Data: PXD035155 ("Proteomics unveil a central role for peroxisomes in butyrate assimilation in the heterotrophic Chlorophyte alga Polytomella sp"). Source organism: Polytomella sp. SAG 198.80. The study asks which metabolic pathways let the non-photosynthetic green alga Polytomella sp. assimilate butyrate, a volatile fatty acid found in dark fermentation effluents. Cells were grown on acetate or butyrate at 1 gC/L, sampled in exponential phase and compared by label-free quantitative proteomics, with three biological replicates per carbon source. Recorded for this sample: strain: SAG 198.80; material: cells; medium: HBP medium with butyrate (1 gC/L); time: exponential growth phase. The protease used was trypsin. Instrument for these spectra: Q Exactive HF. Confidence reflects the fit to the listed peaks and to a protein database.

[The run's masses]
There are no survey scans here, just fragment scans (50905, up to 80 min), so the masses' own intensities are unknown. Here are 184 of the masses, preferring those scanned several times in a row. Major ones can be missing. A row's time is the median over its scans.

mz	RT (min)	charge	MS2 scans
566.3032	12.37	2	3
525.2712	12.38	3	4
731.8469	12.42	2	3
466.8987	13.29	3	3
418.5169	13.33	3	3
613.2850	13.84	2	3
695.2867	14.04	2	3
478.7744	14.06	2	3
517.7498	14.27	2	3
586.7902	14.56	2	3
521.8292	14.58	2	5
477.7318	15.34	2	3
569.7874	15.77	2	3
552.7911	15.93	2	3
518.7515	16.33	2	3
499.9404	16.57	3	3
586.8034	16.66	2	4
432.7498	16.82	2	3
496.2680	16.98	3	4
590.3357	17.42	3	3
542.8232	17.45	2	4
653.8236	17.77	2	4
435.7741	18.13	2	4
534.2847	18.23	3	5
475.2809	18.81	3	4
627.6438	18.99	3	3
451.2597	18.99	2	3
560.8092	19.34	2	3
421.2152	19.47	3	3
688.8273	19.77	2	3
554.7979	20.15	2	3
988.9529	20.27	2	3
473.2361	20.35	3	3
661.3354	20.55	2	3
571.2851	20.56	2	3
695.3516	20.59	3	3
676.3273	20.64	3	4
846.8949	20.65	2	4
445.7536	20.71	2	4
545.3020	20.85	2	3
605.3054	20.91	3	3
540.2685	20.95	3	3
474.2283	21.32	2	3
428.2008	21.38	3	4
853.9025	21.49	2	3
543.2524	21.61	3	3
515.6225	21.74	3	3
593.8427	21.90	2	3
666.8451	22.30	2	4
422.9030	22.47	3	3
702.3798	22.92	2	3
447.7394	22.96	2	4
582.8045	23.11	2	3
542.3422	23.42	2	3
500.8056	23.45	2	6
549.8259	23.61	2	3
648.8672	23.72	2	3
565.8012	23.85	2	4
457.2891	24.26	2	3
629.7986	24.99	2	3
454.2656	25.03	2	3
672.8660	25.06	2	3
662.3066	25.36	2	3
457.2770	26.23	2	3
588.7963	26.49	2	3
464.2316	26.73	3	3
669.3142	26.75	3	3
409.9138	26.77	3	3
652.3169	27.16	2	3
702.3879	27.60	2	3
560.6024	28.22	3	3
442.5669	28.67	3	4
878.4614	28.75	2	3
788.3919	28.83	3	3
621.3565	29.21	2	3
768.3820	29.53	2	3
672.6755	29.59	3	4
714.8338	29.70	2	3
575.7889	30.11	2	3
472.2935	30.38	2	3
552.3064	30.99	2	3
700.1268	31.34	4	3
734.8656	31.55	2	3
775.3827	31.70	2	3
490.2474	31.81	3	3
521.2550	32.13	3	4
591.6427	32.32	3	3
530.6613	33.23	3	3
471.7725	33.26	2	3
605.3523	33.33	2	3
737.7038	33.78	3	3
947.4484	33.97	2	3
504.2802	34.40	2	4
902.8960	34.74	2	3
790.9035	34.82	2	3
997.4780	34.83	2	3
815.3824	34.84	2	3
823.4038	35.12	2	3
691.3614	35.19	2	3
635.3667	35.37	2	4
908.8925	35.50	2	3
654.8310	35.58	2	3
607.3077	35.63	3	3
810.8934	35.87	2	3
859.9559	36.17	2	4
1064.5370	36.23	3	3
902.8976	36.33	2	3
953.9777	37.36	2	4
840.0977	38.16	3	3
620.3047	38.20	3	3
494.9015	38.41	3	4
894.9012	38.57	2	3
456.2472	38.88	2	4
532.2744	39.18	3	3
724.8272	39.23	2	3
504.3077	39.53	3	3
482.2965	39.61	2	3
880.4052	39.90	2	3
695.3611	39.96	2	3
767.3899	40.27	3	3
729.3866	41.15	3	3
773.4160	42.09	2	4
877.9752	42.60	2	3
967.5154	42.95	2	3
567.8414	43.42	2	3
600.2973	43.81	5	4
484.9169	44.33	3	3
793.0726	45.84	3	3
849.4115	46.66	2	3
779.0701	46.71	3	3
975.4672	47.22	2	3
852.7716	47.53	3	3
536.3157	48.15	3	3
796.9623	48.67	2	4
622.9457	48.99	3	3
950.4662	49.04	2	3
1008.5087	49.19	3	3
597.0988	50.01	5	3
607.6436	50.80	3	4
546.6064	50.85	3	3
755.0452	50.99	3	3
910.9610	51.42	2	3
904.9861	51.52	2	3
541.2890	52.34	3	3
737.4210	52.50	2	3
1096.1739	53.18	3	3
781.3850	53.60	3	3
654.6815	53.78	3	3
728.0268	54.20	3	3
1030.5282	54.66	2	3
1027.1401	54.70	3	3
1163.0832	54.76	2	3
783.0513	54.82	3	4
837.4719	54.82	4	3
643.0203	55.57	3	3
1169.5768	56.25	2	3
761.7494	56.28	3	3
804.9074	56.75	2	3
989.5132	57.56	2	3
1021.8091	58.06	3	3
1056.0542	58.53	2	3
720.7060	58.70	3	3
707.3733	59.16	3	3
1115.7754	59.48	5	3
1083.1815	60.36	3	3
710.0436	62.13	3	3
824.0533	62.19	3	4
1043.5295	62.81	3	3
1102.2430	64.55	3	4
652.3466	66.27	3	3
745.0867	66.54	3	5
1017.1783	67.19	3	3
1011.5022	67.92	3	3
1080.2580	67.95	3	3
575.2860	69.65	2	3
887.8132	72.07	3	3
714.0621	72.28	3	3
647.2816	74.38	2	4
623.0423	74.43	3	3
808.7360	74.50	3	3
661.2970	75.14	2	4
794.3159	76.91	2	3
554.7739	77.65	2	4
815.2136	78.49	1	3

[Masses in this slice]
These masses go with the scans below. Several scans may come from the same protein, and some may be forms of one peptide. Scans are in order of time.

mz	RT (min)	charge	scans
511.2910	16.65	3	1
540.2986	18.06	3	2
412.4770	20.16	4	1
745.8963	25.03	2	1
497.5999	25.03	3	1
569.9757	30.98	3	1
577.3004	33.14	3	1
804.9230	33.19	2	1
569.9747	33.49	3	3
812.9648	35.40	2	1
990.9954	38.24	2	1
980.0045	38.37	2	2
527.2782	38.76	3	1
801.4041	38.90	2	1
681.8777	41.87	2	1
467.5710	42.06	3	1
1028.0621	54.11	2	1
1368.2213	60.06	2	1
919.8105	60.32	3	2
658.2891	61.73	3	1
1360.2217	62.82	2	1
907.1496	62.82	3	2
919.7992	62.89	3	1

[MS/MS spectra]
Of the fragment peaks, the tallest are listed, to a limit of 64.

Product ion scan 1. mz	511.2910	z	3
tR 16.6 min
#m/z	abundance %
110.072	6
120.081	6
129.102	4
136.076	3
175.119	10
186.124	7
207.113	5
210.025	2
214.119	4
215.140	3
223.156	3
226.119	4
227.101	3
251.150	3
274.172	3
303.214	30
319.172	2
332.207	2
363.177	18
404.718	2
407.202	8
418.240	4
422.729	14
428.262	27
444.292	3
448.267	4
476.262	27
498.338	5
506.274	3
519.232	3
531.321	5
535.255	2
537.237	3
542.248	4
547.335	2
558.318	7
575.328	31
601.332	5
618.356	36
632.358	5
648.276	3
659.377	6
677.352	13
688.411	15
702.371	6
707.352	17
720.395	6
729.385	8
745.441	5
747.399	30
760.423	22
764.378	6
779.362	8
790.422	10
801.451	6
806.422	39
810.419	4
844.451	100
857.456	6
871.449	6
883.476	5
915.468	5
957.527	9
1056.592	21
Peak annotations: 175.119 y1 +R, 303.214 y2 +K, 418.240 y3 +D, 531.321 y4 +L, 618.356 y5 +S, 747.399 y6 +E, 844.451 y7 +P, 422.729 y7++, 957.527 y8 +L, 226.119 b2 +PQ, 363.177 b3 +H, 476.262 b4 +I, 575.328 b5 +V, 688.411 b6 +L, 601.332 y5-NH3, 729.385 y6-H2O, 448.267 a4, 547.335 a5, 223.156 HI-CO internal, 227.101 PE internal, 251.150 HI internal, 542.248 PESLD internal, 110.072 immonium H
Leading candidate: PQHIVLPESLDKR
Conf.: very strong
Protein: Phosphate acetyltransferase (PPAR00522_LOCUS16379, A0A7S0VCB8, Polytomella parva)

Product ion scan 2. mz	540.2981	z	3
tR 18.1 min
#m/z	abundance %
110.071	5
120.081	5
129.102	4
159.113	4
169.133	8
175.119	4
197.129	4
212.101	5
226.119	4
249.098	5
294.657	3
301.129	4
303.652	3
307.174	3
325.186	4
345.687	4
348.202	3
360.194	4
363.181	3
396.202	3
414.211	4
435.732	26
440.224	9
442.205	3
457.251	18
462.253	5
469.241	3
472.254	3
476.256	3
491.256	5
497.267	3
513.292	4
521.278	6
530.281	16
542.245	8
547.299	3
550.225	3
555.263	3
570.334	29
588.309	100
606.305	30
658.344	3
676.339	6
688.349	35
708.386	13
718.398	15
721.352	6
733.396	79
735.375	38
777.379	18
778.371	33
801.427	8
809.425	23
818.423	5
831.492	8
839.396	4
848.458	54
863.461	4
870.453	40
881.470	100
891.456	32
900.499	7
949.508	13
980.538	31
Peak annotations: 462.253 y4, 688.349 y6 +PE, 801.427 y7 +L, 900.499 y8 +V, 469.241 b4, 606.305 b5 +H, 303.652 b5++, 360.194 b6++ +I, 129.102 y1-H2O, 226.119 b2-H2O, 110.071 immonium H
Leading candidate: KDPQHIVLPESLDK
Conf.: strong
Protein: Phosphate acetyltransferase (PPAR00522_LOCUS16379, A0A7S0VCB8, Polytomella parva)

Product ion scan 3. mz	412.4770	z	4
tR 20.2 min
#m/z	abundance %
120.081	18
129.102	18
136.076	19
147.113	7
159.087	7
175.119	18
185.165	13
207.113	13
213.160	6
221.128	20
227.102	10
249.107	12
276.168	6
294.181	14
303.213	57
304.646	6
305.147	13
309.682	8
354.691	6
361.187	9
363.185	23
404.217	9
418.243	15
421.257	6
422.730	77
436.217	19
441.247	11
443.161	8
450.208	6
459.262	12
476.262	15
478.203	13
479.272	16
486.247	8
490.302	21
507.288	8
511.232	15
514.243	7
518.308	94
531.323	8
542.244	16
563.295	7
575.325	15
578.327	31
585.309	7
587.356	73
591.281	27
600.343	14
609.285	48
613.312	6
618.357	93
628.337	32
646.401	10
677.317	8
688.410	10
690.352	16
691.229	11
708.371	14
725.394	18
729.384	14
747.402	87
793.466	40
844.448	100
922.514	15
Relative to scan 1, the neutral mass is about 115.03 Da heavier. Shared peaks include scan 1's y1, y2, y3, y4, y5, y6, y7 and y7++. Moved by the same mass: scan 1's b3 to 478.203 (b4 here), b4 to 591.281 (b5 here), b5 to 690.352 (b6 here).
Peak annotations: 175.119 y1 +R, 303.213 y2 +K, 418.243 y3 +D, 531.323 y4 +L, 618.357 y5 +S, 309.682 y5++, 747.402 y6 +E, 844.448 y7 +P, 422.730 y7++, 479.272 y8++ +L, 478.203 b4, 591.281 b5 +I, 690.352 b6 +V, 600.343 y5-H2O, 729.384 y6-H2O, 450.208 a4, 563.295 a5, 185.165 IV-CO internal, 213.160 IV internal, 227.102 PE internal, 476.262 PQHI internal, 542.244 PESLD internal, 688.410 PQHIVL internal
Leading candidate: DPQHIVLPESLDKR
Conf.: very strong
Protein: Phosphate acetyltransferase (PPAR00522_LOCUS16379, A0A7S0VCB8, Polytomella parva)

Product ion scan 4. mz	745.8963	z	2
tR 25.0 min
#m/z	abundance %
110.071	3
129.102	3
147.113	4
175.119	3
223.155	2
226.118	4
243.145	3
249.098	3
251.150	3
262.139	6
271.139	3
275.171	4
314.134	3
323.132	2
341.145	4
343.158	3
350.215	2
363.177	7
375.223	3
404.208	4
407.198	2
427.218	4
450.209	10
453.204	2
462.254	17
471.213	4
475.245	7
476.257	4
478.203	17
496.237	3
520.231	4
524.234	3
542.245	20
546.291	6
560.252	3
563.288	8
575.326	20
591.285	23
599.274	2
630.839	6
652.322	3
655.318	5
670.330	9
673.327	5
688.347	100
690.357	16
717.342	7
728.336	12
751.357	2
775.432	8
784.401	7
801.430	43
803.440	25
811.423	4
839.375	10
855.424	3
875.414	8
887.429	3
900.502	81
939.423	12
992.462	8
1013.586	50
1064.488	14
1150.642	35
Relative to scan 2, this peptide measures about 128.09 Da lighter. Recurring here: scan 2's y4, y6 and y7. Shifted by that mass: scan 2's b4 to 341.145 (b3 here), b5 to 478.203 (b4 here).
Peak annotations: 147.113 y1 +K, 262.139 y2 +D, 375.223 y3 +L, 462.254 y4 +S, 688.347 y6 +PE, 801.430 y7 +L, 1013.586 y9 +IV, 1150.642 y10 +H, 341.145 b3 +DPQ, 478.203 b4 +H, 591.285 b5 +I, 690.357 b6 +V, 803.440 b7 +L, 129.102 y1-H2O, 784.401 y7-NH3, 323.132 b3-H2O, 673.327 b6-NH3, 450.209 a4, 223.155 HI-CO internal, 226.118 PQ internal, 251.150 HI internal, 314.134 PES internal, 363.177 PQH internal, 427.218 LPES internal, 476.257 PQHI internal, 542.245 PESLD internal, 575.326 PQHIV internal, 110.071 immonium H
Leading candidate: DPQHIVLPESLDK
Conf.: very strong
Protein: Phosphate acetyltransferase (PPAR00522_LOCUS16379, A0A7S0VCB8, Polytomella parva)

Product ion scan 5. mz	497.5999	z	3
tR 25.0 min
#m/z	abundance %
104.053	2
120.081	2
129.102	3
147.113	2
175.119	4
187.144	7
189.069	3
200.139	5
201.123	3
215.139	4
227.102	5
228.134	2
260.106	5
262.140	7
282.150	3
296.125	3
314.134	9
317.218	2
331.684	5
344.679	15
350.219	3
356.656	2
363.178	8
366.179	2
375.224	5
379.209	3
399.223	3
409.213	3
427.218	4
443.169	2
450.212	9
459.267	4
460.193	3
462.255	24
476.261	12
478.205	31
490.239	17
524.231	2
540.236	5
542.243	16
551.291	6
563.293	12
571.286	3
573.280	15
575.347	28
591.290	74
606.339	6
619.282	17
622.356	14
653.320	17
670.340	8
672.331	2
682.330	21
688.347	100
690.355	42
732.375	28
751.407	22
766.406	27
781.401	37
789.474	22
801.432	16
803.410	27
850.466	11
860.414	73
The same neutral mass as scan 4, at another charge and at about the same time. The peaks in common include that scan's b5, b6, y1, y2, y3, y4, y6 and y7.
Peak annotations: 147.113 y1 +K, 262.140 y2 +D, 375.224 y3 +L, 462.255 y4 +S, 688.347 y6 +PE, 344.679 y6++, 801.432 y7 +L, 478.205 b4, 591.290 b5 +I, 690.355 b6 +V, 129.102 y1-H2O, 670.340 y6-H2O, 460.193 b4-H2O, 573.280 b5-H2O, 450.212 a4, 563.293 a5, 296.125 PES-H2O internal, 314.134 PES internal, 350.219 HIV internal, 363.178 PQH internal, 379.209 QHI internal, 427.218 LPES internal, 476.261 PQHI internal, 542.243 PESLD internal
Leading candidate: DPQHIVLPESLDK
Conf.: very strong
Protein: Phosphate acetyltransferase (PPAR00522_LOCUS16379, A0A7S0VCB8, Polytomella parva)

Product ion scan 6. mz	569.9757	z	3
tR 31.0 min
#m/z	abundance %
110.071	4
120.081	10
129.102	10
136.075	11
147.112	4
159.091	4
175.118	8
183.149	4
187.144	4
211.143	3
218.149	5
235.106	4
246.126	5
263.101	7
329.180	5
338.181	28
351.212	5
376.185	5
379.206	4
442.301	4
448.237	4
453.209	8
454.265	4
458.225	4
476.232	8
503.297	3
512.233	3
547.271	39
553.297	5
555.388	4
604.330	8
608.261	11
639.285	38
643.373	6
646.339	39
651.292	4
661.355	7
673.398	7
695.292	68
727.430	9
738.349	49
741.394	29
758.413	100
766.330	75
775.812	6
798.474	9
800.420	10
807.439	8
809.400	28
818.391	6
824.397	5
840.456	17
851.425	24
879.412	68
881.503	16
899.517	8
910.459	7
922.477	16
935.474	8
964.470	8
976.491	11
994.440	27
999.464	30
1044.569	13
Peak annotations: 147.112 y1 +K, 218.149 y2 +A, 476.232 y4 +EE, 547.271 y5 +A, 646.339 y6 +V, 809.400 y7 +Y, 442.301 b4, 555.388 b5 +L, 727.430 b7 +GD, 798.474 b8 +A, 899.517 b9 +T, 129.102 y1-H2O, 329.180 y3-H2O, 458.225 y4-H2O, 211.143 b2-NH3, 881.503 b9-H2O, 1044.569 b10-H2O, 136.075 immonium Y
Leading candidate: KVTLLGDATYVAEEAK
Conf.: very strong
Protein: Phosphate acetyltransferase (PPAR00522_LOCUS16379, A0A7S0VCB8, Polytomella parva)

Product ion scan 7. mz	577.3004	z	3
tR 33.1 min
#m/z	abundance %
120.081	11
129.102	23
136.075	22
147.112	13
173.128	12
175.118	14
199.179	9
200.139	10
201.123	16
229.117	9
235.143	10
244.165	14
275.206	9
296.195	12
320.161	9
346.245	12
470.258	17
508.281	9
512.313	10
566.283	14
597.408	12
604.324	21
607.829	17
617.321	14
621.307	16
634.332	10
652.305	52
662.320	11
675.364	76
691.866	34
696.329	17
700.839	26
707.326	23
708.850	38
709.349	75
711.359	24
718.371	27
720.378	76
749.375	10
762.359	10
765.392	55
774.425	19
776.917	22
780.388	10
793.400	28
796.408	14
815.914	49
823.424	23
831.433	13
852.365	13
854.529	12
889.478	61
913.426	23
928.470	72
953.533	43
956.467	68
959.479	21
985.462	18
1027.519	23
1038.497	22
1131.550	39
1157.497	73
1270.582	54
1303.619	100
Peak annotations: -
Leading candidate: unassigned

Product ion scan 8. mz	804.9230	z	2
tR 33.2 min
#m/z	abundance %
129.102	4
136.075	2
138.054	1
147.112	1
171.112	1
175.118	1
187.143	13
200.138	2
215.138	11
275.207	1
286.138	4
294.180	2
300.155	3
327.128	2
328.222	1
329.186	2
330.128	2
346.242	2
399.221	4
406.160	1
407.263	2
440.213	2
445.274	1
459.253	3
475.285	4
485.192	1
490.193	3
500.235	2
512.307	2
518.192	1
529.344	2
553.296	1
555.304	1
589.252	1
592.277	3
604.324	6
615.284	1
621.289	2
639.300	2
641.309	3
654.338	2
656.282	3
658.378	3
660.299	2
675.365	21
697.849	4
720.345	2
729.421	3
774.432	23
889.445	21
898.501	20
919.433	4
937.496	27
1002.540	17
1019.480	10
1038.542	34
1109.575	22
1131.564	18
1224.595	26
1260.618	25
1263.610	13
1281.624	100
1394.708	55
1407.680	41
Peak annotations: 147.112 y1 +K, 275.207 y2 +K, 346.242 y3 +A, 475.285 y4 +E, 604.324 y5 +E, 675.365 y6 +A, 774.432 y7 +V, 937.496 y8 +Y, 1038.542 y9 +T, 1109.575 y10 +A, 1224.595 y11 +D, 1281.624 y12 +G, 641.309 y12++, 1394.708 y13 +L, 697.849 y13++, 215.138 b2 +TL, 328.222 b3 +L, 1263.610 b12, 129.102 y1-H2O, 553.296 b6-H2O, 654.338 b7-H2O, 187.143 a2, 171.112 LG internal, 200.138 AK internal, 286.138 LGD internal, 300.155 VAE internal, 330.128 AEE internal, 399.221 LLGD internal, 136.075 immonium Y
Leading candidate: TLLGDATYVAEEAKK
Conf.: very strong
Protein: Phosphate acetyltransferase (PPAR00522_LOCUS16379, A0A7S0VCB8, Polytomella parva)

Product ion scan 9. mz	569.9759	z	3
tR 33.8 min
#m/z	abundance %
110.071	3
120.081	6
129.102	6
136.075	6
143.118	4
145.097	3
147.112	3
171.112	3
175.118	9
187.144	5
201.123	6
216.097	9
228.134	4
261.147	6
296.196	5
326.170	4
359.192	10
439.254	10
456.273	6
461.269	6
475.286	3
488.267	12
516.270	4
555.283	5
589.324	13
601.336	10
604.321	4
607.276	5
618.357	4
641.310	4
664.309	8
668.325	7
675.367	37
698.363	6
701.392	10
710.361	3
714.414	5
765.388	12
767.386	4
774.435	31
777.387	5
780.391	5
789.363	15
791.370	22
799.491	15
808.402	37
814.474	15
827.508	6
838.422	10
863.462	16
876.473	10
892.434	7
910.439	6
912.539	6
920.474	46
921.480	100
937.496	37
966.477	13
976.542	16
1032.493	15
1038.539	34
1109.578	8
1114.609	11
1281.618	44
Compared with scan 8, the neutral mass is about 99.07 Da heavier. Recurring here: scan 8's y5, y6, y7, y8, y9, y10, y12 and y12++.
Peak annotations: 147.112 y1 +K, 475.286 y4 +EAK, 604.321 y5 +E, 675.367 y6 +A, 774.435 y7 +V, 937.496 y8 +Y, 1038.539 y9 +T, 1109.578 y10 +A, 1281.618 y12 +GD, 641.310 y12++, 201.123 b2 +VT, 129.102 y1-H2O, 920.474 y8-NH3, 296.196 b3-H2O, 136.075 immonium Y
Leading candidate: VTLLGDATYVAEEAKK
Conf.: very strong
Protein: Phosphate acetyltransferase (PPAR00522_LOCUS16379, A0A7S0VCB8, Polytomella parva)

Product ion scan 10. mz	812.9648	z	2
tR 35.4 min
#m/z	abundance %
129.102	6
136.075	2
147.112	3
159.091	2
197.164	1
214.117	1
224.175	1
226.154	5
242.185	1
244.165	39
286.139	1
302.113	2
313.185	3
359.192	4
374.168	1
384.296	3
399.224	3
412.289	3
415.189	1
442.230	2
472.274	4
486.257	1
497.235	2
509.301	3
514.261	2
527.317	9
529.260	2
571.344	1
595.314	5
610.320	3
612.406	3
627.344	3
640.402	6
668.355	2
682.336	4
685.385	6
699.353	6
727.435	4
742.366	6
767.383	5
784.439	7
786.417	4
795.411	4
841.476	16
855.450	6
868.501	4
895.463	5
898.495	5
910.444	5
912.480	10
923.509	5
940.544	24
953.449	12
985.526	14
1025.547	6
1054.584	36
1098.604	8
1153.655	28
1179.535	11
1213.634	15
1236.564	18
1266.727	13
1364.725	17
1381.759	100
Peak annotations: 147.112 y1 +K, 244.165 y2 +P, 359.192 y3 +D, 472.274 y4 +I, 571.344 y5 +V, 685.385 y6 +N, 898.495 y8 +NV, 985.526 y9 +S, 1098.604 y10 +L, 1213.634 y11 +D, 242.185 b2 +KL, 412.289 b4 +GL, 527.317 b5 +D, 640.402 b6 +L, 727.435 b7 +S, 841.476 b8 +N, 940.544 b9 +V, 1054.584 b10 +N, 1153.655 b11 +V, 1266.727 b12 +I, 1381.759 b13 +D, 129.102 y1-H2O, 226.154 y2-H2O, 668.355 y6-NH3, 224.175 b2-H2O, 509.301 b5-H2O, 923.509 b9-NH3, 1364.725 b13-NH3, 384.296 a4, 612.406 a6, 214.117 NV internal, 286.139 GLD internal, 313.185 VNV internal, 399.224 LGLD internal, 415.189 SNVN internal, 442.230 NVID internal
Leading candidate: KLGLDLSNVNVIDPK
Conf.: very strong
Protein: Phosphate acetyltransferase (PPAR00522_LOCUS16379, A0A7S0VCB8, Polytomella parva)

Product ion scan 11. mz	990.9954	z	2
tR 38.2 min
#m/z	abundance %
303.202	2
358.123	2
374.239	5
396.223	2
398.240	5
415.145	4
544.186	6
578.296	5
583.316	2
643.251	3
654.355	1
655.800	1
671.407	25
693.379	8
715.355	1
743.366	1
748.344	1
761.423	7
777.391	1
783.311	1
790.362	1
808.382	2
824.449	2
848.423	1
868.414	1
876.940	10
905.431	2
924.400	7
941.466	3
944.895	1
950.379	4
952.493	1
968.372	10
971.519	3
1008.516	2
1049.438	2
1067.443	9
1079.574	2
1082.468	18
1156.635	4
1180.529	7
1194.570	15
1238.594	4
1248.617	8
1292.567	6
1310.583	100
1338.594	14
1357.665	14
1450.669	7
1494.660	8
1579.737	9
Peak annotations: 303.202 y3 +GVK, 374.239 y4 +A, 671.407 y7 +PSI, 1008.516 y10 +SID[+21.9819], 1079.574 y11 +A, 1357.665 y13 +YD, 743.366 y14++ +Q, 848.423 y16++ +PL, 876.940 y17++ +G, 941.466 y18++ +E, 1310.583 b12, 1494.660 b14 +PS, 868.414 y17-NH3++, 1292.567 b12-H2O, 396.223 GPLQ internal
Leading candidate: VEGPLQYDASIDPSIAGVK plus a sodium ion in place of a proton (+21.982 Da), site not determined
Conf.: strong
Protein: Phosphate acetyltransferase (PPAR00522_LOCUS16379, A0A7S0VCB8, Polytomella parva)

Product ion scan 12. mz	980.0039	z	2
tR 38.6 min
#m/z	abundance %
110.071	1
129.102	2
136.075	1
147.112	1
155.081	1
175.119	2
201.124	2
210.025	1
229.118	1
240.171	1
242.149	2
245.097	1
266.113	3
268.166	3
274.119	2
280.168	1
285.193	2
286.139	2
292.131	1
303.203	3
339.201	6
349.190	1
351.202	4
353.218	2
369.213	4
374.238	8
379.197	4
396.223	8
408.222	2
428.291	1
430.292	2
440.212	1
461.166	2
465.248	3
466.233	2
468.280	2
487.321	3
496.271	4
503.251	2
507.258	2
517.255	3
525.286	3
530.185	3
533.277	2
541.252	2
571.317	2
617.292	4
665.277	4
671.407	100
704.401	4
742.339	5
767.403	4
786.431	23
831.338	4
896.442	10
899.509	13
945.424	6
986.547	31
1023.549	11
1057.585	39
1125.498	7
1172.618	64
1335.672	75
Against scan 11, the neutral mass is about 21.98 Da lighter. Shared peaks include scan 11's y3, y4 and y7. Shifted by that mass: scan 11's y10 to 986.547, y11 to 1057.585, y13 to 1335.672.
Peak annotations: 147.112 y1 +K, 303.203 y3 +GV, 374.238 y4 +A, 487.321 y5 +I, 671.407 y7 +PS, 786.431 y8 +D, 899.509 y9 +I, 986.547 y10 +S, 1057.585 y11 +A, 1172.618 y12 +D, 1335.672 y13 +Y, 229.118 b2 +VE, 286.139 b3 +G, 496.271 b5 +PL, 129.102 y1-H2O, 285.193 y3-H2O, 201.124 a2, 468.280 a5, 155.081 GP internal, 242.149 LQ internal, 268.166 GPL internal, 339.201 PLQ internal, 369.213 PSIA internal, 396.223 GPLQ internal, 617.292 PLQYD internal, 136.075 immonium Y
Leading candidate: VEGPLQYDASIDPSIAGVK
Conf.: very strong
Protein: Phosphate acetyltransferase (PPAR00522_LOCUS16379, A0A7S0VCB8, Polytomella parva)

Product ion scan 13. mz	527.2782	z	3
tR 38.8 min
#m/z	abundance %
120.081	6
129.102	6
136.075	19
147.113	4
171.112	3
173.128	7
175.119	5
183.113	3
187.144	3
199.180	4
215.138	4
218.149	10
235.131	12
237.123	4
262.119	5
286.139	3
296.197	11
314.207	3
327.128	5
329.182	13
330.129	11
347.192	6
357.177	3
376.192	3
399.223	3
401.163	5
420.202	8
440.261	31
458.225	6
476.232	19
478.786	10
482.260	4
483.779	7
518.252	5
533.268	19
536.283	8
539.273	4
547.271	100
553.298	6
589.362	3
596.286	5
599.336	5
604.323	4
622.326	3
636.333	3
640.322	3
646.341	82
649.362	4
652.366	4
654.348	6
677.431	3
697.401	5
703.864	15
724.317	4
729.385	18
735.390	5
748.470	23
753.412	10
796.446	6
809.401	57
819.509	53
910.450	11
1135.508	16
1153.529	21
Relative to scan 6, the neutral mass is about 128.09 Da lighter. Recurring here: that scan's y1, y2, y4, y5, y6 and y7. Moved by the same mass: that scan's b4 to 314.207 (b3 here), b7 to 599.336 (b6 here).
Peak annotations: 147.113 y1 +K, 218.149 y2 +A, 347.192 y3 +E, 476.232 y4 +E, 547.271 y5 +A, 646.341 y6 +V, 809.401 y7 +Y, 910.450 y8 +T, 1153.529 y11 +GDA, 314.207 b3 +VTL, 599.336 b6 +LGD, 129.102 y1-H2O, 329.182 y3-H2O, 458.225 y4-H2O, 183.113 b2-H2O, 296.197 b3-H2O, 652.366 b7-H2O, 753.412 b8-H2O, 173.128 a2, 171.112 LG internal, 187.144 TL-CO internal, 215.138 TL internal, 286.139 LGD internal, 330.129 AEE internal, 357.177 LGDA internal, 399.223 LLGD internal, 401.163 AEEA internal, 136.075 immonium Y
Leading candidate: VTLLGDATYVAEEAK
Conf.: very strong
Protein: Phosphate acetyltransferase (PPAR00522_LOCUS16379, A0A7S0VCB8, Polytomella parva)

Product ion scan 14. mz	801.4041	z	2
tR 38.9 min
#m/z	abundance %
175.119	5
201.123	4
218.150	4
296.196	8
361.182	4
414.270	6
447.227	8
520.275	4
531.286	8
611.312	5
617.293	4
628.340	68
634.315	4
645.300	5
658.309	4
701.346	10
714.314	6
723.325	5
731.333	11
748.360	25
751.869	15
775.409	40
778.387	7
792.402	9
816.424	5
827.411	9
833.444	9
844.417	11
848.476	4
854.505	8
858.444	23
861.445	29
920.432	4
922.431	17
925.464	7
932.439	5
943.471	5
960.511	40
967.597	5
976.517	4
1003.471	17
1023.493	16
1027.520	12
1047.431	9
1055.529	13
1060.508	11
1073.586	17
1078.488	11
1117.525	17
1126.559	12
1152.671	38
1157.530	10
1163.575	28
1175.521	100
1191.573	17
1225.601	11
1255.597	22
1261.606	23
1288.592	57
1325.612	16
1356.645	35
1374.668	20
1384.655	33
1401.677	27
Peak annotations: -
Leading candidate: unknown

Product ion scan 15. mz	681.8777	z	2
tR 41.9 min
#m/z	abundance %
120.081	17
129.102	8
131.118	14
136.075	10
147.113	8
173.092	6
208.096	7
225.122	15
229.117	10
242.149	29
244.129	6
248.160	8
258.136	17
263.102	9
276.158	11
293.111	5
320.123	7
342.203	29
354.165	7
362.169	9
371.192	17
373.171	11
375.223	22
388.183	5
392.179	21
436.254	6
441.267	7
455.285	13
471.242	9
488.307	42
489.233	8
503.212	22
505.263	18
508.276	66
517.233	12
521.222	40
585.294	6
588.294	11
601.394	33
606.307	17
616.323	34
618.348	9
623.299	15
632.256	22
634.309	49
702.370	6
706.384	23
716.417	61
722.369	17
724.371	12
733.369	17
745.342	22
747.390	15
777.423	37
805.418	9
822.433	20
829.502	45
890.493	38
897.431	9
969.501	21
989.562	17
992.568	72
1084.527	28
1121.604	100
Peak annotations: 147.113 y1 +K, 276.158 y2 +E, 375.223 y3 +V, 488.307 y4 +L, 601.394 y5 +I, 716.417 y6 +D, 829.502 y7 +I, 992.568 y8 +Y, 1121.604 y9 +E, 242.149 b2 +LQ, 371.192 b3 +E, 129.102 y1-H2O, 225.122 b2-NH3, 354.165 b3-NH3, 517.233 b4-NH3, 745.342 b6-NH3, 229.117 ID internal, 293.111 EY internal, 342.203 IDI internal, 392.179 YID internal, 441.267 DILV internal, 455.285 IDIL internal, 505.263 YIDI internal, 521.222 EYID internal, 136.075 immonium Y
Leading candidate: LQEYIDILVEK
Conf.: very strong
Protein: Phosphate acetyltransferase (PPAR00522_LOCUS16379, A0A7S0VCB8, Polytomella parva)

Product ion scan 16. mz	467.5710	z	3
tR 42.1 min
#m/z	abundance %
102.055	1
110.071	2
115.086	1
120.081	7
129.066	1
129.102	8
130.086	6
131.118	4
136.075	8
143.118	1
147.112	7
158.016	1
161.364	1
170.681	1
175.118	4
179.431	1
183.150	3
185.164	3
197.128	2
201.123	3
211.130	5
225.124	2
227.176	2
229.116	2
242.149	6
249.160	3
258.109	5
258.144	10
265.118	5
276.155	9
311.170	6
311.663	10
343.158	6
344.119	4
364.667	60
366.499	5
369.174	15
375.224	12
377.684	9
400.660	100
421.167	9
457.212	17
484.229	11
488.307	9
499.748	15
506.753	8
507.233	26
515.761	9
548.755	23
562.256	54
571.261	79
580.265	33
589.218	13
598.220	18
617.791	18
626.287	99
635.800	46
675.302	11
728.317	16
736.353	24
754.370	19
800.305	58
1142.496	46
Compared with scan 15, the neutral mass is about 37.95 Da heavier. The peaks in common include scan 15's b2, y1, y2, y3 and y4. Moved by the same mass: scan 15's y6 to 754.370.
Peak annotations: 147.112 y1 +K, 276.155 y2 +E, 375.224 y3 +V, 488.307 y4 +L, 754.370 y6 +D[+37.9469]I, 377.684 y6++, 515.761 y8++ +YI, 242.149 b2 +LQ, 800.305 b6, 129.102 y1-H2O, 130.086 y1-NH3, 258.144 y2-H2O, 736.353 y6-H2O, 369.174 y6-NH3++, 506.753 y8-H2O++, 635.800 y10-NH3++, 225.124 b2-NH3, 421.167 QEY internal, 102.055 immonium E, 136.075 immonium Y
Leading candidate: LQEYIDILVEK and a calcium ion in place of two protons (+37.947 Da), position not fixed by the fragments
Conf.: strong
Protein: Phosphate acetyltransferase (PPAR00522_LOCUS16379, A0A7S0VCB8, Polytomella parva)

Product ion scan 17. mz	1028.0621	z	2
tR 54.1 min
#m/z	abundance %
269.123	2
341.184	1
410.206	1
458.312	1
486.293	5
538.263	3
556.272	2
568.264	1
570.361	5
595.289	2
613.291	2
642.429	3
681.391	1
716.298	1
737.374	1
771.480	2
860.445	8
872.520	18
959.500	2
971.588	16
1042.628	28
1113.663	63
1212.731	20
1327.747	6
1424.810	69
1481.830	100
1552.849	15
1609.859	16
Peak annotations: 458.312 y4, 642.429 y6 +AI, 872.520 y8 +TE, 971.588 y9 +V, 1042.628 y10 +A, 1113.663 y11 +A, 1212.731 y12 +V, 1327.747 y13 +D, 1424.810 y14 +P, 1481.830 y15 +G, 341.184 b4-H2O, 556.272 b7-H2O, 613.291 b8-H2O
Leading candidate: STLGSGAGPDVAAVTEAIAIVR
Conf.: very strong
Protein: Phosphate acetyltransferase (PPAR00522_LOCUS16379, A0A7S0VCB8, Polytomella parva)

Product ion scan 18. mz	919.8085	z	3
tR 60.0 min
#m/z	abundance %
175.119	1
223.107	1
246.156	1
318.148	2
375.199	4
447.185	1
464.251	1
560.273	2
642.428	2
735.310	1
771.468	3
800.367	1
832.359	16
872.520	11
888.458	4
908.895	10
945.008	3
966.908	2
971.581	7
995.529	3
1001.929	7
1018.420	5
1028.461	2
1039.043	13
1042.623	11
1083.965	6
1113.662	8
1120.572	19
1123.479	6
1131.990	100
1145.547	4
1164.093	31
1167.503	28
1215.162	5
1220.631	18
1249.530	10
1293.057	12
Relative to scan 17, this peptide measures about 702.29 Da heavier. The peaks in common include scan 17's y6, y8, y9, y10 and y11.
Peak annotations: 175.119 y1 +R, 642.428 y6, 771.468 y7 +E, 872.520 y8 +T, 971.581 y9 +V, 1042.623 y10 +A, 1113.662 y11 +A, 888.458 y19++, 945.008 y20++ +L, 995.529 y21++ +T, 1039.043 y22++ +S, 1120.572 y23++ +Y, 1164.093 y24++ +S, 1220.631 y25++ +L, 318.148 b3 +VAM[+15.9949]
Leading candidate: VAM[+15.9949]LSYSTLGSGAGPDVAAVTEAIAIVR plus a sodium ion in place of a proton (+21.982 Da), site not determined
Conf.: strong
Protein: Phosphate acetyltransferase (PPAR00522_LOCUS16379, A0A7S0VCB8, Polytomella parva)

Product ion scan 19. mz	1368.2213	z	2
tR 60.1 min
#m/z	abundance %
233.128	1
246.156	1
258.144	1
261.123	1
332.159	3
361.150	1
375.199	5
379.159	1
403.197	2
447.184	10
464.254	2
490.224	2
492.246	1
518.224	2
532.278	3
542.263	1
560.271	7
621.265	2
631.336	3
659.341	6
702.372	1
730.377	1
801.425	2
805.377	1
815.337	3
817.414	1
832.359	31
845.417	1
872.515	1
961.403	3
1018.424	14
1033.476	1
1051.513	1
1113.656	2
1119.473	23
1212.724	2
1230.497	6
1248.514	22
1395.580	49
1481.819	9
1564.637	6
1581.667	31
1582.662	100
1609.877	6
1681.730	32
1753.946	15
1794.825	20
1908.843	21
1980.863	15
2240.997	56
Against scan 17, this peptide measures about 680.32 Da heavier. Shared peaks include scan 17's y8, y11, y12 and y15.
Peak annotations: 872.515 y8, 1113.656 y11 +AAV, 1212.724 y12 +V, 1481.819 y15 +GPD, 1609.877 y17 +GA, 1753.946 y19 +GS
Leading candidate: VAM[+15.9949]LSYSTLGSGAGPDVAAVTEAIAIVR
Conf.: weak
Protein: Phosphate acetyltransferase (PPAR00522_LOCUS16379, A0A7S0VCB8, Polytomella parva), if the peptide is right

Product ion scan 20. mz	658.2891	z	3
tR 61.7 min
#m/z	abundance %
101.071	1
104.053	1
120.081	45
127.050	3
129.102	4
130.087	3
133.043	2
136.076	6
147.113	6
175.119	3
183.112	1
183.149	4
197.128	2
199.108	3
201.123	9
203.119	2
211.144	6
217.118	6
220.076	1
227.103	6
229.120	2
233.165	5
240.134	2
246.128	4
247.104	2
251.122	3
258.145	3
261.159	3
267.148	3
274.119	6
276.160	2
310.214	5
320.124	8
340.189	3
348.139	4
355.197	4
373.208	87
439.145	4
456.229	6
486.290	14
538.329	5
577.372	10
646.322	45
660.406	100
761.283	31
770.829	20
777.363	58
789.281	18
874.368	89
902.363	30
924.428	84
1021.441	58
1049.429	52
Peak annotations: -
Leading candidate: unknown

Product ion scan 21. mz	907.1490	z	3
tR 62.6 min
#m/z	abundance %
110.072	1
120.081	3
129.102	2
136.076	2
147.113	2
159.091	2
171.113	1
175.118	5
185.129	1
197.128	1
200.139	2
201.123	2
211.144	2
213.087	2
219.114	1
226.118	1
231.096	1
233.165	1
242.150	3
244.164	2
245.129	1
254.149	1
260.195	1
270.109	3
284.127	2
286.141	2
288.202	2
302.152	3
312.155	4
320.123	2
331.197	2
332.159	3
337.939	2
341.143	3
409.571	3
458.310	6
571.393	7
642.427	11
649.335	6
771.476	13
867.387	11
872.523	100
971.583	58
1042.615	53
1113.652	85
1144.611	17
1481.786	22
Relative to scan 17, this peptide measures about 664.32 Da heavier. The peaks in common include that scan's y4, y6, y8, y9, y10 and y11.
Peak annotations: 175.118 y1 +R, 458.310 y4 +AIV, 571.393 y5 +I, 642.427 y6 +A, 771.476 y7 +E, 872.523 y8 +T, 971.583 y9 +V, 1042.615 y10 +A, 1113.652 y11 +A, 171.113 b2 +VA, 302.152 b3 +M, 1144.611 y24-NH3++, 185.129 AI internal, 201.123 LS internal, 213.087 PD internal, 226.118 AGP internal, 231.096 TE internal, 242.150 VAA internal, 245.129 ML internal, 270.109 GPD internal, 286.141 DVA internal, 312.155 PDV internal, 341.143 AGPD internal, 136.076 immonium Y
Leading candidate: VAMLSYSTLGSGAGPDVAAVTEAIAIVR
Conf.: strong
Protein: Phosphate acetyltransferase (PPAR00522_LOCUS16379, A0A7S0VCB8, Polytomella parva)

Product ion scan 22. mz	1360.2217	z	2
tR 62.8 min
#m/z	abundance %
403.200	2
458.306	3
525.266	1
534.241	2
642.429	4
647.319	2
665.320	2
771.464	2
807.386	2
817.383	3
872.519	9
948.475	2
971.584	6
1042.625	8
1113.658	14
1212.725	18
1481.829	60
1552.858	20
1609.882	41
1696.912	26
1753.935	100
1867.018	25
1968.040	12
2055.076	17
The same neutral mass as scan 21, in a different charge state and at about the same time. Shared peaks include that scan's y4, y6, y7, y8, y9, y10 and y11.
Peak annotations: 458.306 y4, 642.429 y6 +AI, 771.464 y7 +E, 872.519 y8 +T, 971.584 y9 +V, 1042.625 y10 +A, 1113.658 y11 +A, 1212.725 y12 +V, 1481.829 y15 +GPD, 1552.858 y16 +A, 1609.882 y17 +G, 1696.912 y18 +S, 1753.935 y19 +G, 1867.018 y20 +L, 1968.040 y21 +T, 2055.076 y22 +S, 665.320 b6, 647.319 b6-H2O, 948.475 b9-H2O, 403.200 AMLS internal
Leading candidate: VAMLSYSTLGSGAGPDVAAVTEAIAIVR
Conf.: very strong
Protein: Phosphate acetyltransferase (PPAR00522_LOCUS16379, A0A7S0VCB8, Polytomella parva)

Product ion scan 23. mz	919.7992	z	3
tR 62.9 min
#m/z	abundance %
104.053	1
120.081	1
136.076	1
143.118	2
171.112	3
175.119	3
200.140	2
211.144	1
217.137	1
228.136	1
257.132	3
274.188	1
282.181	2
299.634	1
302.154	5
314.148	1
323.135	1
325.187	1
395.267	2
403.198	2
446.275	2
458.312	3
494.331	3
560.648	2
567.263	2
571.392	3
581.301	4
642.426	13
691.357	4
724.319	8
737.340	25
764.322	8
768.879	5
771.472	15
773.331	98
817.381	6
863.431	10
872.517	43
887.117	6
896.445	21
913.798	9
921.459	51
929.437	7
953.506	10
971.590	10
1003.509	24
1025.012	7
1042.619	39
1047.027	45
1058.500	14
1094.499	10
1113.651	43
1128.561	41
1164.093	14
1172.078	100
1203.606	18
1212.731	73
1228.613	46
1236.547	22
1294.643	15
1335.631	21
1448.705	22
Against scan 22, this peptide measures about 37.95 Da heavier. Recurring here: scan 22's y4, y6, y7, y8, y9, y10, y11 and y12.
Peak annotations: 175.119 y1 +R, 274.188 y2 +V, 458.312 y4 +AI, 571.392 y5 +I, 642.426 y6 +A, 771.472 y7 +E, 872.517 y8 +T, 971.590 y9 +V, 1042.619 y10 +A, 1113.651 y11 +A, 1212.731 y12 +V, 896.445 y19++, 1003.509 y21++ +TL, 1047.027 y22++ +S, 1128.561 y23++ +Y, 1172.078 y24++ +S, 1228.613 y25++ +L, 171.112 b2 +VA, 302.154 b3 +M, 143.118 a2, 913.798 precursor-H2O+++, 403.198 AMLS internal, 104.053 immonium M, 136.076 immonium Y
Leading candidate: VAMLSYSTLGSGAGPDVAAVTEAIAIVR + a potassium ion in place of a proton (+37.956 Da) (site open)
Conf.: strong
Protein: Phosphate acetyltransferase (PPAR00522_LOCUS16379, A0A7S0VCB8, Polytomella parva)

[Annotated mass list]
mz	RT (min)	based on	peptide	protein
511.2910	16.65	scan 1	PQHIVLPESLDKR	Phosphate acetyltransferase (A0A7S0VCB8)
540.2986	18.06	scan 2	KDPQHIVLPESLDK	Phosphate acetyltransferase (A0A7S0VCB8)
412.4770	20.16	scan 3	DPQHIVLPESLDKR	Phosphate acetyltransferase (A0A7S0VCB8)
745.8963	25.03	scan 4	DPQHIVLPESLDK	Phosphate acetyltransferase (A0A7S0VCB8)
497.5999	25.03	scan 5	DPQHIVLPESLDK	Phosphate acetyltransferase (A0A7S0VCB8)
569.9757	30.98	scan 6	KVTLLGDATYVAEEAK	Phosphate acetyltransferase (A0A7S0VCB8)
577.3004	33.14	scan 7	unassigned	-
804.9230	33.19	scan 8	TLLGDATYVAEEAKK	Phosphate acetyltransferase (A0A7S0VCB8)
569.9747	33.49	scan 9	VTLLGDATYVAEEAKK	Phosphate acetyltransferase (A0A7S0VCB8)
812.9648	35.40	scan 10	KLGLDLSNVNVIDPK	Phosphate acetyltransferase (A0A7S0VCB8)
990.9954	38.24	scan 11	VEGPLQYDASIDPSIAGVK with a sodium ion in place of a proton (+21.982 Da) (unlocalised)	Phosphate acetyltransferase (A0A7S0VCB8)
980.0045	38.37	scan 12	VEGPLQYDASIDPSIAGVK	Phosphate acetyltransferase (A0A7S0VCB8)
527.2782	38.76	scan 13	VTLLGDATYVAEEAK	Phosphate acetyltransferase (A0A7S0VCB8)
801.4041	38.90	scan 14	unassigned	-
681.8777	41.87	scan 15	LQEYIDILVEK	Phosphate acetyltransferase (A0A7S0VCB8)
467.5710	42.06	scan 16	LQEYIDILVEK + a calcium ion in place of two protons (+37.947 Da) (site open)	Phosphate acetyltransferase (A0A7S0VCB8)
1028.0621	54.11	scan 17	STLGSGAGPDVAAVTEAIAIVR	Phosphate acetyltransferase (A0A7S0VCB8)
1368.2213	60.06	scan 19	VAM[+15.9949]LSYSTLGSGAGPDVAAVTEAIAIVR (uncertain)	Phosphate acetyltransferase (A0A7S0VCB8), if the peptide is right
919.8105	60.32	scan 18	VAM[+15.9949]LSYSTLGSGAGPDVAAVTEAIAIVR, carrying a sodium ion in place of a proton (+21.982 Da) at an undetermined site	Phosphate acetyltransferase (A0A7S0VCB8)
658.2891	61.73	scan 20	unassigned	-
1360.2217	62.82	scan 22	VAMLSYSTLGSGAGPDVAAVTEAIAIVR	Phosphate acetyltransferase (A0A7S0VCB8)
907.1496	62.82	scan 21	VAMLSYSTLGSGAGPDVAAVTEAIAIVR	Phosphate acetyltransferase (A0A7S0VCB8)
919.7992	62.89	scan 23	VAMLSYSTLGSGAGPDVAAVTEAIAIVR with a potassium ion in place of a proton (+37.956 Da); the site is not settled	Phosphate acetyltransferase (A0A7S0VCB8)

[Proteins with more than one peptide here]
- Scans 1, 2, 3, 4, 5, 6, 8, 9, 10, 11, 12, 13, 15, 16, 17, 18, 21, 22 and 23: 13 peptides of Phosphate acetyltransferase (PPAR00522_LOCUS16379, A0A7S0VCB8, Polytomella parva). These scans cover residues 265-279, 294-324, 329-339, 450-477 and 485-503 of its 583 residues. Scan 19 may belong here too.